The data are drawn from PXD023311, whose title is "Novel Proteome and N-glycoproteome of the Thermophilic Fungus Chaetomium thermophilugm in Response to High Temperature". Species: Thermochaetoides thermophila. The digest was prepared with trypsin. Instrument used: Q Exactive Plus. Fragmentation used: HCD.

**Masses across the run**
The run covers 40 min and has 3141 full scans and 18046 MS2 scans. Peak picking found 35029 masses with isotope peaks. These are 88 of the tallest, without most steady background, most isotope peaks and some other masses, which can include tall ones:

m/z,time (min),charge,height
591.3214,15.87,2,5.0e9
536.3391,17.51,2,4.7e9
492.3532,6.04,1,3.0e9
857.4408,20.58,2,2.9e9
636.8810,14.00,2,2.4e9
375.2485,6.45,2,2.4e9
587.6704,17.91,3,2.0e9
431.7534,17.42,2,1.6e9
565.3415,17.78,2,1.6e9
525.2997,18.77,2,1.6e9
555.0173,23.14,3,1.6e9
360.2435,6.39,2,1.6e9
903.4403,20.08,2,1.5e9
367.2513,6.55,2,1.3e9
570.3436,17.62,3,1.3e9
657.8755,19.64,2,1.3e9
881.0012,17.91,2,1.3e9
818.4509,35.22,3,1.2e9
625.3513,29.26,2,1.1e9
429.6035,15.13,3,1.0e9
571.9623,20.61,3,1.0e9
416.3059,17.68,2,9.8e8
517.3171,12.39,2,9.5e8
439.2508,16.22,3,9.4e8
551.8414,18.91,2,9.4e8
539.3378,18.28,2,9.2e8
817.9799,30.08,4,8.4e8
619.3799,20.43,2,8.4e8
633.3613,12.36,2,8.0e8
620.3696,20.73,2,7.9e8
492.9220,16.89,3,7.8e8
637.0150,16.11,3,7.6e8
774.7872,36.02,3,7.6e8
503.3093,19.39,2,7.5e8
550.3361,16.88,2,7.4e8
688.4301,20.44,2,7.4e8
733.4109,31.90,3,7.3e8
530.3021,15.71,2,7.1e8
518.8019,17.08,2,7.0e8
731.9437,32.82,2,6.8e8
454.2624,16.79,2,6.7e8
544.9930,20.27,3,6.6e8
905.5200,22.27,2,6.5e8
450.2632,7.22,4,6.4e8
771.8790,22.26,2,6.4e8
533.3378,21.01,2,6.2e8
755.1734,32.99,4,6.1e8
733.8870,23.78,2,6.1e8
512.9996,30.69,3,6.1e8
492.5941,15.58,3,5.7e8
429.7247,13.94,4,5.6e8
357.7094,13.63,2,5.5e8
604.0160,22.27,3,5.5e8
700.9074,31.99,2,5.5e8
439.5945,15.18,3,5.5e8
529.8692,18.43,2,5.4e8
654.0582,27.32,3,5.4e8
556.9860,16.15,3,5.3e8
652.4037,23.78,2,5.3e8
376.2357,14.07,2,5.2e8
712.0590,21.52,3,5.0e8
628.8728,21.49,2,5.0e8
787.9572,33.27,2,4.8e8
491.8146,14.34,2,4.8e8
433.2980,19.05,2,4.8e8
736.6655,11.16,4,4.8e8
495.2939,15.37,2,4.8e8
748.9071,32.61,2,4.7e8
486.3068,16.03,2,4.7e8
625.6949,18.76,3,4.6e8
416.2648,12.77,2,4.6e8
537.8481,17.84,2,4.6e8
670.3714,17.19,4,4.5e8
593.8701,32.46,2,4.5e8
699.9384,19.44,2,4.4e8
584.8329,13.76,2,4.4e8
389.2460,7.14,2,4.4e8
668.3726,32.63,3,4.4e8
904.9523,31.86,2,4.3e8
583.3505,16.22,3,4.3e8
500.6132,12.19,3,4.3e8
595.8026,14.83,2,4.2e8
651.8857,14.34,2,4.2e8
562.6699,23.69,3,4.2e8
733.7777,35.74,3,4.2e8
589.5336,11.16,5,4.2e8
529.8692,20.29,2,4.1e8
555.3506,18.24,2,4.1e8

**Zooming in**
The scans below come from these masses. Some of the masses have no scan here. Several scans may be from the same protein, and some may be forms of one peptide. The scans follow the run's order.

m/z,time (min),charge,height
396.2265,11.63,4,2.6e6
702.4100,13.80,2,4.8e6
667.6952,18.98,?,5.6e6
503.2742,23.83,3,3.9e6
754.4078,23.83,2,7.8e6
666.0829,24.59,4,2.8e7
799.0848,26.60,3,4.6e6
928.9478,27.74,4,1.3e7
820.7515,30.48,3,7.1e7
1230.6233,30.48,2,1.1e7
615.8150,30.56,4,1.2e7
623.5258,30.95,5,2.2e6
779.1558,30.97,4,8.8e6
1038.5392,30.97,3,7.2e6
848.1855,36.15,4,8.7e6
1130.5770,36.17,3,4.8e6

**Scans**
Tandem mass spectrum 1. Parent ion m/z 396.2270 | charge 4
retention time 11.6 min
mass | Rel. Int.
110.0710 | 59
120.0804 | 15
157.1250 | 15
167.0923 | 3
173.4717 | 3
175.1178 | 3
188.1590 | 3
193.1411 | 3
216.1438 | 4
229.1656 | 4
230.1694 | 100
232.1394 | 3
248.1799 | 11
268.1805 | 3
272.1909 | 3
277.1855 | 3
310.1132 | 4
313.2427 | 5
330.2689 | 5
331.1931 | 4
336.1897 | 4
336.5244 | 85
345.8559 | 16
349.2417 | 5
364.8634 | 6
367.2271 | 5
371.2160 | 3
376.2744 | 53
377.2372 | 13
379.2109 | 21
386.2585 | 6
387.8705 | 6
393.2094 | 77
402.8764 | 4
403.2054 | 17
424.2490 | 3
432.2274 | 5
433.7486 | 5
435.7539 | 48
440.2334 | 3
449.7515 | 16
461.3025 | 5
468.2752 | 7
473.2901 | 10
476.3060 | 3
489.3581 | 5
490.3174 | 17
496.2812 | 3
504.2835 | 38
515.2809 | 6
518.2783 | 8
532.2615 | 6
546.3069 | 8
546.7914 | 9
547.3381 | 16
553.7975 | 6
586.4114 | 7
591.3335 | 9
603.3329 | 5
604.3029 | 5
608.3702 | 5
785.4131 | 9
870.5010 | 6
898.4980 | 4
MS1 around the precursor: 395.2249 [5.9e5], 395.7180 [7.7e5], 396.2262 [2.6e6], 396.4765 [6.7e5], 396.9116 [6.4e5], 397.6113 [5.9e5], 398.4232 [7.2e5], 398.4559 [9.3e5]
Candidates:
- (+229.16)-FVDH(+57.02)LHGNK(+229.16) - fairly confident, 90%
From: Probable alpha/beta-glucosidase agdC (CTHT_0050770, G0SD45, Chaetomium thermophilum)
Peak identities:
ion	m/z
y1	376.2744
y2	490.3174
y3	547.3381
y6(2+)	496.2812
y6(3+)	331.1931
y7(2+)	553.7975
y8(2+)	603.3329
b1	377.2372
b2	476.3060
b3	591.3335
b4	785.4131
b4(2+)	393.2094
b5	898.4980
b5(2+)	449.7515
b6(2+)	518.2783
b6(3+)	345.8559
b7(2+)	546.7914
b7(3+)	364.8634
b8(3+)	402.8764
y2-NH3	473.2901
a1	349.2417
a5	870.5010
DH(+57.02) internal	310.1132
H immonium	110.0710
F immonium	120.0804
cleaved tag	230.1694

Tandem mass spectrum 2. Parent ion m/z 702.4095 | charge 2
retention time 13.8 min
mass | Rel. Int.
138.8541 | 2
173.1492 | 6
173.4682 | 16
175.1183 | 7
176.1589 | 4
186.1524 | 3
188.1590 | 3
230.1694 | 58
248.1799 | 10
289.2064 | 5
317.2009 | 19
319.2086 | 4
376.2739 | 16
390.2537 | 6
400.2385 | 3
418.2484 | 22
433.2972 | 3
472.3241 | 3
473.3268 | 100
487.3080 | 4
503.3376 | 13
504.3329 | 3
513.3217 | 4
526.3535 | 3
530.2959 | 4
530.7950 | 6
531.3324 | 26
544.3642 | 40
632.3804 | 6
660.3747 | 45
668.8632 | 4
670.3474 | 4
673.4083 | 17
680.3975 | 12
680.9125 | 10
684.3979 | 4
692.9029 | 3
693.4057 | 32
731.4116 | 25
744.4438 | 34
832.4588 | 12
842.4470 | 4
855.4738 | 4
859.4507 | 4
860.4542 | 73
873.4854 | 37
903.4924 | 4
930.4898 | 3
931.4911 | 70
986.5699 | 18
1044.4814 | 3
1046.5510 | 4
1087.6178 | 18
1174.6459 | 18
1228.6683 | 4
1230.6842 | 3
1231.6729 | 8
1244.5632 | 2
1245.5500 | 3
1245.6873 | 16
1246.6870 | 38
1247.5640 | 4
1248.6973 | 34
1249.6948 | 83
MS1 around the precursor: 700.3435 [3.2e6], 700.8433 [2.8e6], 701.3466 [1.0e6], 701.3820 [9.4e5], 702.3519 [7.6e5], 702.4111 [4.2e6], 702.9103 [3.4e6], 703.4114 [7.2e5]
Candidates:
- (+229.16)-STIEAEAPK(+229.16) - confident, 99%
From: Probable alpha/beta-glucosidase agdC (CTHT_0050770, G0SD45, Chaetomium thermophilum)
Peak identities:
ion	m/z
y1	376.2739
y2	473.3268
y3	544.3642
y4	673.4083
y5	744.4438
y6	873.4854
y7	986.5699
y8	1087.6178
b1	317.2009
b2	418.2484
b3	531.3324
b4	660.3747
b5	731.4116
b6	860.4542
b7	931.4911
y3-H2O	526.3535
y6-H2O	855.4738
b2-H2O	400.2385
b3-H2O	513.3217
b6-H2O	842.4470
a1	289.2064
a2	390.2537
a3	503.3376
a4	632.3804
a6	832.4588
a7	903.4924
precursor-H2O(2+)	693.4057
cleaved tag	230.1694

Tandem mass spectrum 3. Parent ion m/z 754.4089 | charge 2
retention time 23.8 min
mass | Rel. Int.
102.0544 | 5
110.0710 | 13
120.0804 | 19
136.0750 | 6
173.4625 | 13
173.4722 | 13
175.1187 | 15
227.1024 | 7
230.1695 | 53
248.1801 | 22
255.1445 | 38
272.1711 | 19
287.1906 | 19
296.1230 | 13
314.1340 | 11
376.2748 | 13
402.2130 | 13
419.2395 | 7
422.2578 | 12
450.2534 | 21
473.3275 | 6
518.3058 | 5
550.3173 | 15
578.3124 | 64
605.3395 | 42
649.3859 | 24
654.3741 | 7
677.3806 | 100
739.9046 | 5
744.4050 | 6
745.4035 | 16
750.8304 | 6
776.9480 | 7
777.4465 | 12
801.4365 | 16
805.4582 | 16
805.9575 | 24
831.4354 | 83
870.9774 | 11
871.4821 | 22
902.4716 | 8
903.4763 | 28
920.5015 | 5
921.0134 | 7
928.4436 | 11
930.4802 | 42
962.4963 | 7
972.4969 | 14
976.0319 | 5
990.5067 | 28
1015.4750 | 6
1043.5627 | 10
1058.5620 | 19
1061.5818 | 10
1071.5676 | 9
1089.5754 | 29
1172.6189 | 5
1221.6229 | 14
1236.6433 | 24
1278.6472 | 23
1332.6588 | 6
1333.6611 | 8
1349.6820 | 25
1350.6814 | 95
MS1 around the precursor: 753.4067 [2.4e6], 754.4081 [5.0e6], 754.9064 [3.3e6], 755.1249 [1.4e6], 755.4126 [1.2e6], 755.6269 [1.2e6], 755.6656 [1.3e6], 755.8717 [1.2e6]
Candidates:
- (+229.16)-GYQVPESVFPR - confident, 99%
From: Probable alpha/beta-glucosidase agdC (CTHT_0050770, G0SD45, Chaetomium thermophilum)
Peak identities:
ion	m/z
y1	175.1187
y2	272.1711
y3	419.2395
y4	518.3058
y5	605.3395
y7	831.4354
y9	1058.5620
y10	1221.6229
b1	287.1906
b2	450.2534
b3	578.3124
b4	677.3806
b6	903.4763
b7	990.5067
b8	1089.5754
b9	1236.6433
y2-NH3	255.1445
y3-NH3	402.2130
b7-H2O	972.4969
b8-H2O	1071.5676
a2	422.2578
a3	550.3173
a4	649.3859
a8	1061.5818
precursor-H2O(2+)	745.4035
PE internal	227.1024
PES-H2O internal	296.1230
PES internal	314.1340
E immonium	102.0544
F immonium	120.0804
Y immonium	136.0750
cleaved tag	230.1695

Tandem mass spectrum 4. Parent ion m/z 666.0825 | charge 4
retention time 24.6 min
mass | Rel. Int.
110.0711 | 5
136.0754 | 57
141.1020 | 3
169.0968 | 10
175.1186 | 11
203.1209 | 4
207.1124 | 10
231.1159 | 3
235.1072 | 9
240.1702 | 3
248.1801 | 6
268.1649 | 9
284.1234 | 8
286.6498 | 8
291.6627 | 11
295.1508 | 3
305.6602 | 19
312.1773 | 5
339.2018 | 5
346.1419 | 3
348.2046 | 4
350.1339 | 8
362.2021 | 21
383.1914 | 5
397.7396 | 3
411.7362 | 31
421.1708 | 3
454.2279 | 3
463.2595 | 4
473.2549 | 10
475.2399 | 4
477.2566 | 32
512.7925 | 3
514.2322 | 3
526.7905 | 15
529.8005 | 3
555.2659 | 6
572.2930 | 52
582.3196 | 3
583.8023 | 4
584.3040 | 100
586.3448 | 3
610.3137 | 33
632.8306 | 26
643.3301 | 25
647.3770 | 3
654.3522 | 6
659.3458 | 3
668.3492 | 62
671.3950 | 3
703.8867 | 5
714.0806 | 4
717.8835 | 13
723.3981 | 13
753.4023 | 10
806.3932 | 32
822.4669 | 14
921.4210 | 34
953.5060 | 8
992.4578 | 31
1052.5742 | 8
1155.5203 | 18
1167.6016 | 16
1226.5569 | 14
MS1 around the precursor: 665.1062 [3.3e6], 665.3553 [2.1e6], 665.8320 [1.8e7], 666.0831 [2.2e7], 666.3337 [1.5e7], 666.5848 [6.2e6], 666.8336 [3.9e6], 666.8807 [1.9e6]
Candidates:
- (+229.16)-QDHIVMVDPAVAYADYAPYHR at M+1 - confident, 99%
From: Probable alpha/beta-glucosidase agdC (CTHT_0050770, G0SD45, Chaetomium thermophilum)
Peak identities:
ion	m/z
y1	175.1186
y2	312.1773
y3	475.2399
y4	572.2930
y4(2+)	286.6498
y5	643.3301
y6	806.3932
y7	921.4210
y8	992.4578
y9	1155.5203
y10	1226.5569
b2	473.2549
b3	610.3137
b3(2+)	305.6602
b4	723.3981
b4(2+)	362.2021
b5	822.4669
b5(2+)	411.7362
b6	953.5060
b6(2+)	477.2566
b7	1052.5742
b7(2+)	526.7905
b8	1167.6016
b8(2+)	584.3040
b9(2+)	632.8306
b10(2+)	668.3492
b11(2+)	717.8835
b12(2+)	753.4023
y2-NH3	295.1508
y4-NH3	555.2659
b10-H2O(2+)	659.3458
a3	582.3196
PA-CO internal	141.1020
PA internal	169.0968
VM-CO internal	203.1209
AY-CO internal	207.1124
VM internal	231.1159
AY internal	235.1072
PAV internal	268.1649
DPA internal	284.1234
PAVA internal	339.2018
MVD internal	346.1419
YAD internal	350.1339
VDPA internal	383.1914
AYAD internal	421.1708
H immonium	110.0711
Y immonium	136.0754

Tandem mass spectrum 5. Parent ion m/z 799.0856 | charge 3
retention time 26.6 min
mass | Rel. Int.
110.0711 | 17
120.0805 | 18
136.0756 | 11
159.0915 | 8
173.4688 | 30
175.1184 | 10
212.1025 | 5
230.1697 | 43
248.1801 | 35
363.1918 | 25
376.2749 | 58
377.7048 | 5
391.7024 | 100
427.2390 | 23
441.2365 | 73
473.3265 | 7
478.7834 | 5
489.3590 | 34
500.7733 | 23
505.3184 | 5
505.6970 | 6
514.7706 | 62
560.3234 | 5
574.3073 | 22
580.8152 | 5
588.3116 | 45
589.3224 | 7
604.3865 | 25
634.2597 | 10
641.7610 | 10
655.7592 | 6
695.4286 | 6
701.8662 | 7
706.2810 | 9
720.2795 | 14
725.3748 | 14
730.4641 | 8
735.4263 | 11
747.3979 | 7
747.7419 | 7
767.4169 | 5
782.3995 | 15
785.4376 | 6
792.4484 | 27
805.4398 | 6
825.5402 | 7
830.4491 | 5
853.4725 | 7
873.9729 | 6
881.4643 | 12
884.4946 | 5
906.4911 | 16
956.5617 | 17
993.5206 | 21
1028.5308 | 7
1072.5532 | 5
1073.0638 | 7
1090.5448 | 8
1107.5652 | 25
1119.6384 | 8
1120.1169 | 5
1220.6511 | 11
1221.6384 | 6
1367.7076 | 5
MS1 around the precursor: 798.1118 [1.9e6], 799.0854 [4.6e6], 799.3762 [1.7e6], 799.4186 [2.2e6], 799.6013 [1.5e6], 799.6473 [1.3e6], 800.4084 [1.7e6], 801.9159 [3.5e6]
Candidates:
- (+229.16)-ETGAHGVFFLNSNGMDIK(+229.16) - confident, 99%
From: Probable alpha/beta-glucosidase agdC (CTHT_0050770, G0SD45, Chaetomium thermophilum)
Peak identities:
ion	m/z
y1	376.2749
y2	489.3590
y3	604.3865
y4	735.4263
y5	792.4484
y6	906.4911
y7	993.5206
y8	1107.5652
y9	1220.6511
y10	1367.7076
b4	588.3116
b5	725.3748
b5(2+)	363.1918
b6	782.3995
b6(2+)	391.7024
b7	881.4643
b7(2+)	441.2365
b8	1028.5308
b8(2+)	514.7706
b11(2+)	701.8662
y8-NH3	1090.5448
a4	560.3234
a7	853.4725
H immonium	110.0711
F immonium	120.0805
cleaved tag	230.1697

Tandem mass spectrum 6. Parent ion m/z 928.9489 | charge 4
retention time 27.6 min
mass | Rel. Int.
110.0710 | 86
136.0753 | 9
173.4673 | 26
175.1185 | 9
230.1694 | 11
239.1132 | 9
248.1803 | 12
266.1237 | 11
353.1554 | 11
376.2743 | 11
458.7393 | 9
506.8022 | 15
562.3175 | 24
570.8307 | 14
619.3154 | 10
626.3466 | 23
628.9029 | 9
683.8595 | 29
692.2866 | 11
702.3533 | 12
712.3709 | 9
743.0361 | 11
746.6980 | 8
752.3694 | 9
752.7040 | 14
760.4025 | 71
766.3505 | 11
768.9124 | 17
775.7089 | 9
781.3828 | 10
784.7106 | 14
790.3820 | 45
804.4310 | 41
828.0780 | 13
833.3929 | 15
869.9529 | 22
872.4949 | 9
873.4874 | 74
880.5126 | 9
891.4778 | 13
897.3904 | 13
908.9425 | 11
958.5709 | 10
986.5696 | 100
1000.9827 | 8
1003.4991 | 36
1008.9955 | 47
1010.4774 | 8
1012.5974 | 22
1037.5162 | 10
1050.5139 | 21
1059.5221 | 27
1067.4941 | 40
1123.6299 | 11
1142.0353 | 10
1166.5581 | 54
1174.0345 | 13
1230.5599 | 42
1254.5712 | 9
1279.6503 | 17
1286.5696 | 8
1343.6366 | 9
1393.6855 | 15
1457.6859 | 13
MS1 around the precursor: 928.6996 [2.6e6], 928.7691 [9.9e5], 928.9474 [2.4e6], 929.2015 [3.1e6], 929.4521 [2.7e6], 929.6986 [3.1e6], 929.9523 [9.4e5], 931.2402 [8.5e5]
Candidates:
- (+229.16)-TVNTDLIHQN(+0.98)GLAMYDTHNIYGLMM(+15.99)SQQTR at M+1 - fairly confident, 90%
From: Probable alpha/beta-glucosidase agdC (CTHT_0050770, G0SD45, Chaetomium thermophilum)
Peak identities:
ion	m/z
y1	175.1185
y5	619.3154
y6	766.3505
y7	897.3904
y8	1010.4774
y9	1067.4941
y10	1230.5599
y11	1343.6366
y12	1457.6859
b5	760.4025
b6	873.4874
b7	986.5696
b8	1123.6299
b8(2+)	562.3175
b9(2+)	626.3466
b10(2+)	683.8595
b11(2+)	712.3709
b12(2+)	768.9124
b13(2+)	804.4310
b14(2+)	869.9529
b16(2+)	1008.9955
b17(2+)	1059.5221
b18(3+)	752.3694
b19(3+)	790.3820
b20(3+)	828.0780
y6-CH4SO	702.3533
y7-CH4SO	833.3929
y9-CH4SO	1003.4991
y10-CH4SO	1166.5581
y11-CH4SO	1279.6503
y12-CH4SO	1393.6855
y22-NH3(2+)	1286.5696
b17-H2O(2+)	1050.5139
a7	958.5709
TH internal	239.1132
HQ internal	266.1237
THN internal	353.1554
H immonium	110.0710
Y immonium	136.0753
cleaved tag	230.1694
b18(3+)+i	752.7040

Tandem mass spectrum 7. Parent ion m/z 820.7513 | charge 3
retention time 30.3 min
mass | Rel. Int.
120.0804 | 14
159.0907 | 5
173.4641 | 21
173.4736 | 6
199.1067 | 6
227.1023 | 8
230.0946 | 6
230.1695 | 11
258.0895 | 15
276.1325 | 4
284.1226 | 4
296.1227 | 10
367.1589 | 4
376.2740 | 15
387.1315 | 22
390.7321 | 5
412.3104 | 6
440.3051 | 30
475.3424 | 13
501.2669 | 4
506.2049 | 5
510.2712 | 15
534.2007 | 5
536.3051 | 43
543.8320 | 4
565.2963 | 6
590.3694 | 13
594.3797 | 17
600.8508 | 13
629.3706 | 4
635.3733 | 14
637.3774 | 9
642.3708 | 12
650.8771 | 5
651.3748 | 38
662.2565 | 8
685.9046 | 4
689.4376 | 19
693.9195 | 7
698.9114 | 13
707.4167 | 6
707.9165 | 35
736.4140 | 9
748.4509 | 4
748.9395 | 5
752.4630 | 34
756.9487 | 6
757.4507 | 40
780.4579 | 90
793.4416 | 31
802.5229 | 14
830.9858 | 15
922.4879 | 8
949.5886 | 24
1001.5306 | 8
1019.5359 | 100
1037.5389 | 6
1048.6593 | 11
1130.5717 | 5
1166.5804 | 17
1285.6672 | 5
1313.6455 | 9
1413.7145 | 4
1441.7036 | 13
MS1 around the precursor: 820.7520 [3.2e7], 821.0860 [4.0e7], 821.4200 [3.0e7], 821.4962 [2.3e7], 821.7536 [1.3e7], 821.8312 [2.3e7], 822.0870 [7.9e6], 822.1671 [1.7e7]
Candidates:
- (+229.16)-PLPGWPC(+57.02)EFQPEGTVC(+57.02)K(+229.16) - confident, 99%
From: Probable alpha/beta-glucosidase agdC (CTHT_0050770, G0SD45, Chaetomium thermophilum)
Peak identities:
ion	m/z
y1	376.2740
y2	536.3051
y3	635.3733
y4	736.4140
y5	793.4416
y6	922.4879
y7	1019.5359
y7(2+)	510.2712
b2	440.3051
b4	594.3797
b5	780.4579
b7	1037.5389
b8	1166.5804
b9	1313.6455
b10	1441.7036
y7-H2O	1001.5306
y7-H2O(2+)	501.2669
y8-NH3	1130.5717
y8-H2O(2+)	565.2963
a2	412.3104
a5	752.4630
a10	1413.7145
PE-CO internal	199.1067
PE internal	227.1023
PC(+57.02)-CO internal	230.0946
PC(+57.02) internal	258.0895
FQ internal	276.1325
PEG internal	284.1226
PC(+57.02)E internal	387.1315
PC(+57.02)EF internal	534.2007
PC(+57.02)EFQ internal	662.2565
F immonium	120.0804
W immonium	159.0907
cleaved tag	230.1695

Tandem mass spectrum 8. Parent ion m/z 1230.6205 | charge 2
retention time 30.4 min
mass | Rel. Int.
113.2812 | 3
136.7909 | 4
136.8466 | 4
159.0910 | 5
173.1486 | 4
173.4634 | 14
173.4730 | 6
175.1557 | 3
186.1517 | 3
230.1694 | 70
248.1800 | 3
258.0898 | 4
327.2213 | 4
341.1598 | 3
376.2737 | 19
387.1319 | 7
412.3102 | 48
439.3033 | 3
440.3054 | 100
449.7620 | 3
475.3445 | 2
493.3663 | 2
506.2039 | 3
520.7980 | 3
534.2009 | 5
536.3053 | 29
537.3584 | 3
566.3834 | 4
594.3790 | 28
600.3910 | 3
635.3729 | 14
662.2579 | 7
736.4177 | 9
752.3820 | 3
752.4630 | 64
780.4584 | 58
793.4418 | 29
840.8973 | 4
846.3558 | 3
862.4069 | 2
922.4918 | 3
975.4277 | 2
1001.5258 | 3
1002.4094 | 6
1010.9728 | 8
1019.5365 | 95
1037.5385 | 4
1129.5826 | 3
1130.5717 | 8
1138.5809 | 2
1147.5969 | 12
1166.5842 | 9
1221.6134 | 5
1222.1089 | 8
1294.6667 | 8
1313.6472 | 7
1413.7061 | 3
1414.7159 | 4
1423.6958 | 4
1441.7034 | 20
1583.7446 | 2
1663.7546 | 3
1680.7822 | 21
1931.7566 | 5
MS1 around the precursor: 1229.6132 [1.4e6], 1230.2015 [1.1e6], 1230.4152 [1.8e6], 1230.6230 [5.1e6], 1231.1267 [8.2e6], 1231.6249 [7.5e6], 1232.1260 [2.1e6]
The same neutral mass as scan 7, in a different charge state and at about the same time. Recurring here: scan 7's b10, y1, y2, y3, y4, y5, y6 and y7.
Candidates:
- (+229.16)-PLPGWPC(+57.02)EFQPEGTVC(+57.02)K(+229.16) - confident, 99%
From: Probable alpha/beta-glucosidase agdC (CTHT_0050770, G0SD45, Chaetomium thermophilum)
Peak identities:
ion	m/z
y1	376.2737
y2	536.3053
y3	635.3729
y4	736.4177
y5	793.4418
y6	922.4918
y7	1019.5365
y8	1147.5969
y9	1294.6667
y10	1423.6958
y11	1583.7446
y12	1680.7822
y12(2+)	840.8973
y15(2+)	1010.9728
b1	327.2213
b2	440.3054
b3	537.3584
b4	594.3790
b5	780.4584
b7	1037.5385
b8	1166.5842
b9	1313.6472
b10	1441.7034
y7-H2O	1001.5258
y8-H2O	1129.5826
y8-NH3	1130.5717
y12-NH3	1663.7546
a2	412.3102
a4	566.3834
a5	752.4630
a8	1138.5809
a10	1413.7061
precursor-H2O(2+)	1221.6134
precursor-NH3(2+)	1222.1089
PC(+57.02) internal	258.0898
PGW internal	341.1598
PC(+57.02)E internal	387.1319
PC(+57.02)EF internal	534.2009
PC(+57.02)EFQ internal	662.2579
W immonium	159.0910
cleaved tag	230.1694
a10+i	1414.7159

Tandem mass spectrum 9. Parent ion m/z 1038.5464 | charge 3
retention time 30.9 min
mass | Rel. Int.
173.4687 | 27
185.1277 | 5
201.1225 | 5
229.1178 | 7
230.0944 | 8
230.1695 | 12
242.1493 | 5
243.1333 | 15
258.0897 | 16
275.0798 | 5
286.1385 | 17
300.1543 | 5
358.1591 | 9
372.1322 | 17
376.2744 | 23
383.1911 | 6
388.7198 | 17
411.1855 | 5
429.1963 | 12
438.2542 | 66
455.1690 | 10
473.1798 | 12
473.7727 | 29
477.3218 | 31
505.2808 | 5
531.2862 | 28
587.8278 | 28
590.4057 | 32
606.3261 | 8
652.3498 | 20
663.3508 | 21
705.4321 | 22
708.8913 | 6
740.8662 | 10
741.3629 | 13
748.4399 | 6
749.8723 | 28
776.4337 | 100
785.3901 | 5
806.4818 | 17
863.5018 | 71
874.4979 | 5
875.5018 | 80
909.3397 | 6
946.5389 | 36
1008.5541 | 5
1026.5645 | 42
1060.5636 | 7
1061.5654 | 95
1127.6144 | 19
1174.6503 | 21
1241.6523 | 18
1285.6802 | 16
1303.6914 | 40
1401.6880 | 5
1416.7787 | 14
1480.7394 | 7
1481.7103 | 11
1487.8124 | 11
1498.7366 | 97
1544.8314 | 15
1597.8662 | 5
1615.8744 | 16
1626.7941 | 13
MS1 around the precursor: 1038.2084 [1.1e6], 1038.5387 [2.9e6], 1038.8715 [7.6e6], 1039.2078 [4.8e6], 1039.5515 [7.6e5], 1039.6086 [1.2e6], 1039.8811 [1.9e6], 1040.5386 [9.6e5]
Candidates:
- (+229.16)-STSTGLVADLELAGAPC(+57.02)NTYGTDITK(+229.16) - fairly confident, 90%
From: Probable alpha/beta-glucosidase agdC (CTHT_0050770, G0SD45, Chaetomium thermophilum)
Peak identities:
ion	m/z
y1	376.2744
y2	477.3218
y3	590.4057
y4	705.4321
y5	806.4818
y6	863.5018
y7	1026.5645
y8	1127.6144
y9	1241.6523
y10	1401.6880
y11	1498.7366
y11(2+)	749.8723
y12(2+)	785.3901
y13	1626.7941
b3	505.2808
b4	606.3261
b5	663.3508
b6	776.4337
b7	875.5018
b8	946.5389
b9	1061.5654
b10	1174.6503
b11	1303.6914
b12	1416.7787
b13	1487.8124
b14	1544.8314
b15	1615.8744
y7-H2O	1008.5541
y11-H2O	1480.7394
y11-NH3	1481.7103
y11-H2O(2+)	740.8662
y11-NH3(2+)	741.3629
b11-H2O	1285.6802
b15-H2O	1597.8662
a6	748.4399
LA internal	185.1277
DL-CO internal	201.1225
DL internal	229.1178
PC(+57.02)-CO internal	230.0944
LAG internal	242.1493
LE internal	243.1333
PC(+57.02) internal	258.0897
C(+57.02)N internal	275.0798
VAD internal	286.1385
ADL internal	300.1543
DLE internal	358.1591
PC(+57.02)N internal	372.1322
ADLE internal	429.1963
PC(+57.02)NT internal	473.1798
cleaved tag	230.1695

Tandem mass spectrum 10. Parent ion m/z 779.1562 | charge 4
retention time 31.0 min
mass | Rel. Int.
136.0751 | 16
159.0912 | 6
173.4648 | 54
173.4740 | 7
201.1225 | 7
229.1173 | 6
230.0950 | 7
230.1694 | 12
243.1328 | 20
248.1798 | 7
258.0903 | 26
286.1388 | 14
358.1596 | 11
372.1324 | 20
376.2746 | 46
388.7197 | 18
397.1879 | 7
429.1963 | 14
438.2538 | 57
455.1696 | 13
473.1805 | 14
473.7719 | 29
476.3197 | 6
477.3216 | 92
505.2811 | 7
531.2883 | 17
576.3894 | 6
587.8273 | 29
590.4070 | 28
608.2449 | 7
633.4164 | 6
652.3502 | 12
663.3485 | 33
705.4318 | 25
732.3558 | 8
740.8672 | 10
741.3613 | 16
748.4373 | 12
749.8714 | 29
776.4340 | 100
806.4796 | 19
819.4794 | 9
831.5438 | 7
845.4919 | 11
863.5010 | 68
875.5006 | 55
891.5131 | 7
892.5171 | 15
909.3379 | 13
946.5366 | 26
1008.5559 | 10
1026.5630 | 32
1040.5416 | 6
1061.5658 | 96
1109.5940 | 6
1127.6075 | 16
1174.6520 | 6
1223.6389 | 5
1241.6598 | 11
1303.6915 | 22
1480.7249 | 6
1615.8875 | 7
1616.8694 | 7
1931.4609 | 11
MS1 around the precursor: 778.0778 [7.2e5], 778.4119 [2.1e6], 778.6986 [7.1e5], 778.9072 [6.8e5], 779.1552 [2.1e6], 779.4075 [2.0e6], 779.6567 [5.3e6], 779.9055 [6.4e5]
Same neutral mass as scan 9, at another charge and at about the same time. Shared peaks include scan 9's y3, y4, y5, y6, y7, y8, y9 and y11(2+).
Candidates:
- (+229.16)-STSTGLVADLELAGAPC(+57.02)NTYGTDITK(+229.16) - confident, 99%
From: Probable alpha/beta-glucosidase agdC (CTHT_0050770, G0SD45, Chaetomium thermophilum)
Peak identities:
ion	m/z
y1	376.2746
y2	477.3216
y3	590.4070
y4	705.4318
y5	806.4796
y6	863.5010
y7	1026.5630
y8	1127.6075
y9	1241.6598
y11(2+)	749.8714
b3	505.2811
b5	663.3485
b6	776.4340
b7	875.5006
b8	946.5366
b9	1061.5658
b10	1174.6520
b11	1303.6915
y6-H2O	845.4919
y7-H2O	1008.5559
y8-H2O	1109.5940
y9-H2O	1223.6389
y11-H2O	1480.7249
y11-H2O(2+)	740.8672
y11-NH3(2+)	741.3613
a6	748.4373
DL-CO internal	201.1225
DL internal	229.1173
PC(+57.02)-CO internal	230.0950
LE internal	243.1328
PC(+57.02) internal	258.0903
VAD internal	286.1388
DLE internal	358.1596
PC(+57.02)N internal	372.1324
ADLE internal	429.1963
PC(+57.02)NT internal	473.1805
Y immonium	136.0751
cleaved tag	230.1694

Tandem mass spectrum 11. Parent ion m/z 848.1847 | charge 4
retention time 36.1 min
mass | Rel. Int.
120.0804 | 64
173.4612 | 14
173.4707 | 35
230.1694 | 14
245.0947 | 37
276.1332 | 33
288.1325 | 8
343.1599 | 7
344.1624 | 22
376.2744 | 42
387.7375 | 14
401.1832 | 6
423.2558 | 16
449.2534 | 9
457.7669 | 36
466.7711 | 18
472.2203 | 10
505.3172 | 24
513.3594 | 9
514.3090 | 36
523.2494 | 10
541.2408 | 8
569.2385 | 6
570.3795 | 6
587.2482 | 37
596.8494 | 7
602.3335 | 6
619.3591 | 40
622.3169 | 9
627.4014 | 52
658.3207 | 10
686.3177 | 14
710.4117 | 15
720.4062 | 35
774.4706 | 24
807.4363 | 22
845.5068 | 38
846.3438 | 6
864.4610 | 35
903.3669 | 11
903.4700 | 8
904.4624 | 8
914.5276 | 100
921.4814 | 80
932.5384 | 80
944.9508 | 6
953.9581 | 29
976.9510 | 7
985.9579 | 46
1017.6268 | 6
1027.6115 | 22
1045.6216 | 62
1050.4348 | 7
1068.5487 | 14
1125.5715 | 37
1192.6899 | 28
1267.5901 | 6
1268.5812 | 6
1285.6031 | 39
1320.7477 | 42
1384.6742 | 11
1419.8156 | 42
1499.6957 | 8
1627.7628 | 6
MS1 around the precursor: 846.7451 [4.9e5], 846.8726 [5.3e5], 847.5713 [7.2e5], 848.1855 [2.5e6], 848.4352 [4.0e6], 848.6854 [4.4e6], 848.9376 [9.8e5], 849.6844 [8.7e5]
Candidates:
- (+229.16)-GILNFASIFQVPM(+15.99)VGADVC(+57.02)GFGGSTNEK(+229.16) - confident, 99%
From: Probable alpha/beta-glucosidase agdC (CTHT_0050770, G0SD45, Chaetomium thermophilum)
Peak identities:
ion	m/z
y1	376.2744
y2	505.3172
y3	619.3591
y4	720.4062
y5	807.4363
y6	864.4610
y7	921.4814
y8	1068.5487
y9	1125.5715
y10	1285.6031
y11	1384.6742
y12	1499.6957
y14	1627.7628
y17(2+)	985.9579
b3	513.3594
b4	627.4014
b5	774.4706
b6	845.5068
b7	932.5384
b8	1045.6216
b9	1192.6899
b10	1320.7477
b11	1419.8156
y3-NH3	602.3335
y7-H2O	903.4700
y7-NH3	904.4624
y10-H2O	1267.5901
y10-NH3	1268.5812
y17-CH4SO(2+)	953.9581
y17-H2O(2+)	976.9510
b7-H2O	914.5276
b8-H2O	1027.6115
a8	1017.6268
PM(+15.99) internal	245.0947
FQ internal	276.1332
VGAD internal	343.1599
VPM(+15.99) internal	344.1624
PM(+15.99)VG internal	401.1832
QVPM(+15.99) internal	472.2203
PM(+15.99)VGAD internal	587.2482
F immonium	120.0804
cleaved tag	230.1694

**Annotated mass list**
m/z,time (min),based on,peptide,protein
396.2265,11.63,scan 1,(+229.16)-FVDH(+57.02)LHGNK(+229.16),Probable alpha/beta-glucosidase agdC (G0SD45)
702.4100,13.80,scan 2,(+229.16)-STIEAEAPK(+229.16),Probable alpha/beta-glucosidase agdC (G0SD45)
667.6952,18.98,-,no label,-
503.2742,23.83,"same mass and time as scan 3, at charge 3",(+229.16)-GYQVPESVFPR,Probable alpha/beta-glucosidase agdC (G0SD45)
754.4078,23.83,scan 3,(+229.16)-GYQVPESVFPR,Probable alpha/beta-glucosidase agdC (G0SD45)
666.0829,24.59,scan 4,(+229.16)-QDHIVMVDPAVAYADYAPYHR at M+1,Probable alpha/beta-glucosidase agdC (G0SD45)
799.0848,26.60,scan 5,(+229.16)-ETGAHGVFFLNSNGMDIK(+229.16),Probable alpha/beta-glucosidase agdC (G0SD45)
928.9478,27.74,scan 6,(+229.16)-TVNTDLIHQN(+0.98)GLAMYDTHNIYGLMM(+15.99)SQQTR at M+1,Probable alpha/beta-glucosidase agdC (G0SD45)
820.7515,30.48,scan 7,(+229.16)-PLPGWPC(+57.02)EFQPEGTVC(+57.02)K(+229.16),Probable alpha/beta-glucosidase agdC (G0SD45)
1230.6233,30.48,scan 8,(+229.16)-PLPGWPC(+57.02)EFQPEGTVC(+57.02)K(+229.16),Probable alpha/beta-glucosidase agdC (G0SD45)
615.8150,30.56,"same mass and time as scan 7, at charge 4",(+229.16)-PLPGWPC(+57.02)EFQPEGTVC(+57.02)K(+229.16),Probable alpha/beta-glucosidase agdC (G0SD45)
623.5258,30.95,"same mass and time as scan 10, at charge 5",(+229.16)-STSTGLVADLELAGAPC(+57.02)NTYGTDITK(+229.16),Probable alpha/beta-glucosidase agdC (G0SD45)
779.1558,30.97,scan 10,(+229.16)-STSTGLVADLELAGAPC(+57.02)NTYGTDITK(+229.16),Probable alpha/beta-glucosidase agdC (G0SD45)
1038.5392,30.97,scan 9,(+229.16)-STSTGLVADLELAGAPC(+57.02)NTYGTDITK(+229.16),Probable alpha/beta-glucosidase agdC (G0SD45)
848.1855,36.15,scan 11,(+229.16)-GILNFASIFQVPM(+15.99)VGADVC(+57.02)GFGGSTNEK(+229.16),Probable alpha/beta-glucosidase agdC (G0SD45)
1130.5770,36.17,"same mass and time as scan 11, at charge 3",(+229.16)-GILNFASIFQVPM(+15.99)VGADVC(+57.02)GFGGSTNEK(+229.16),Probable alpha/beta-glucosidase agdC (G0SD45)

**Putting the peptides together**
- Scans 1, 2, 3, 4, 5, 6, 7, 8, 9, 10 and 11: 9 peptides of Probable alpha/beta-glucosidase agdC (CTHT_0050770, G0SD45, Chaetomium thermophilum). These scans cover residues 50-75, 99-109, 218-235, 346-375, 473-489, 491-499, 558-587 and 634-661 of its 926 residues.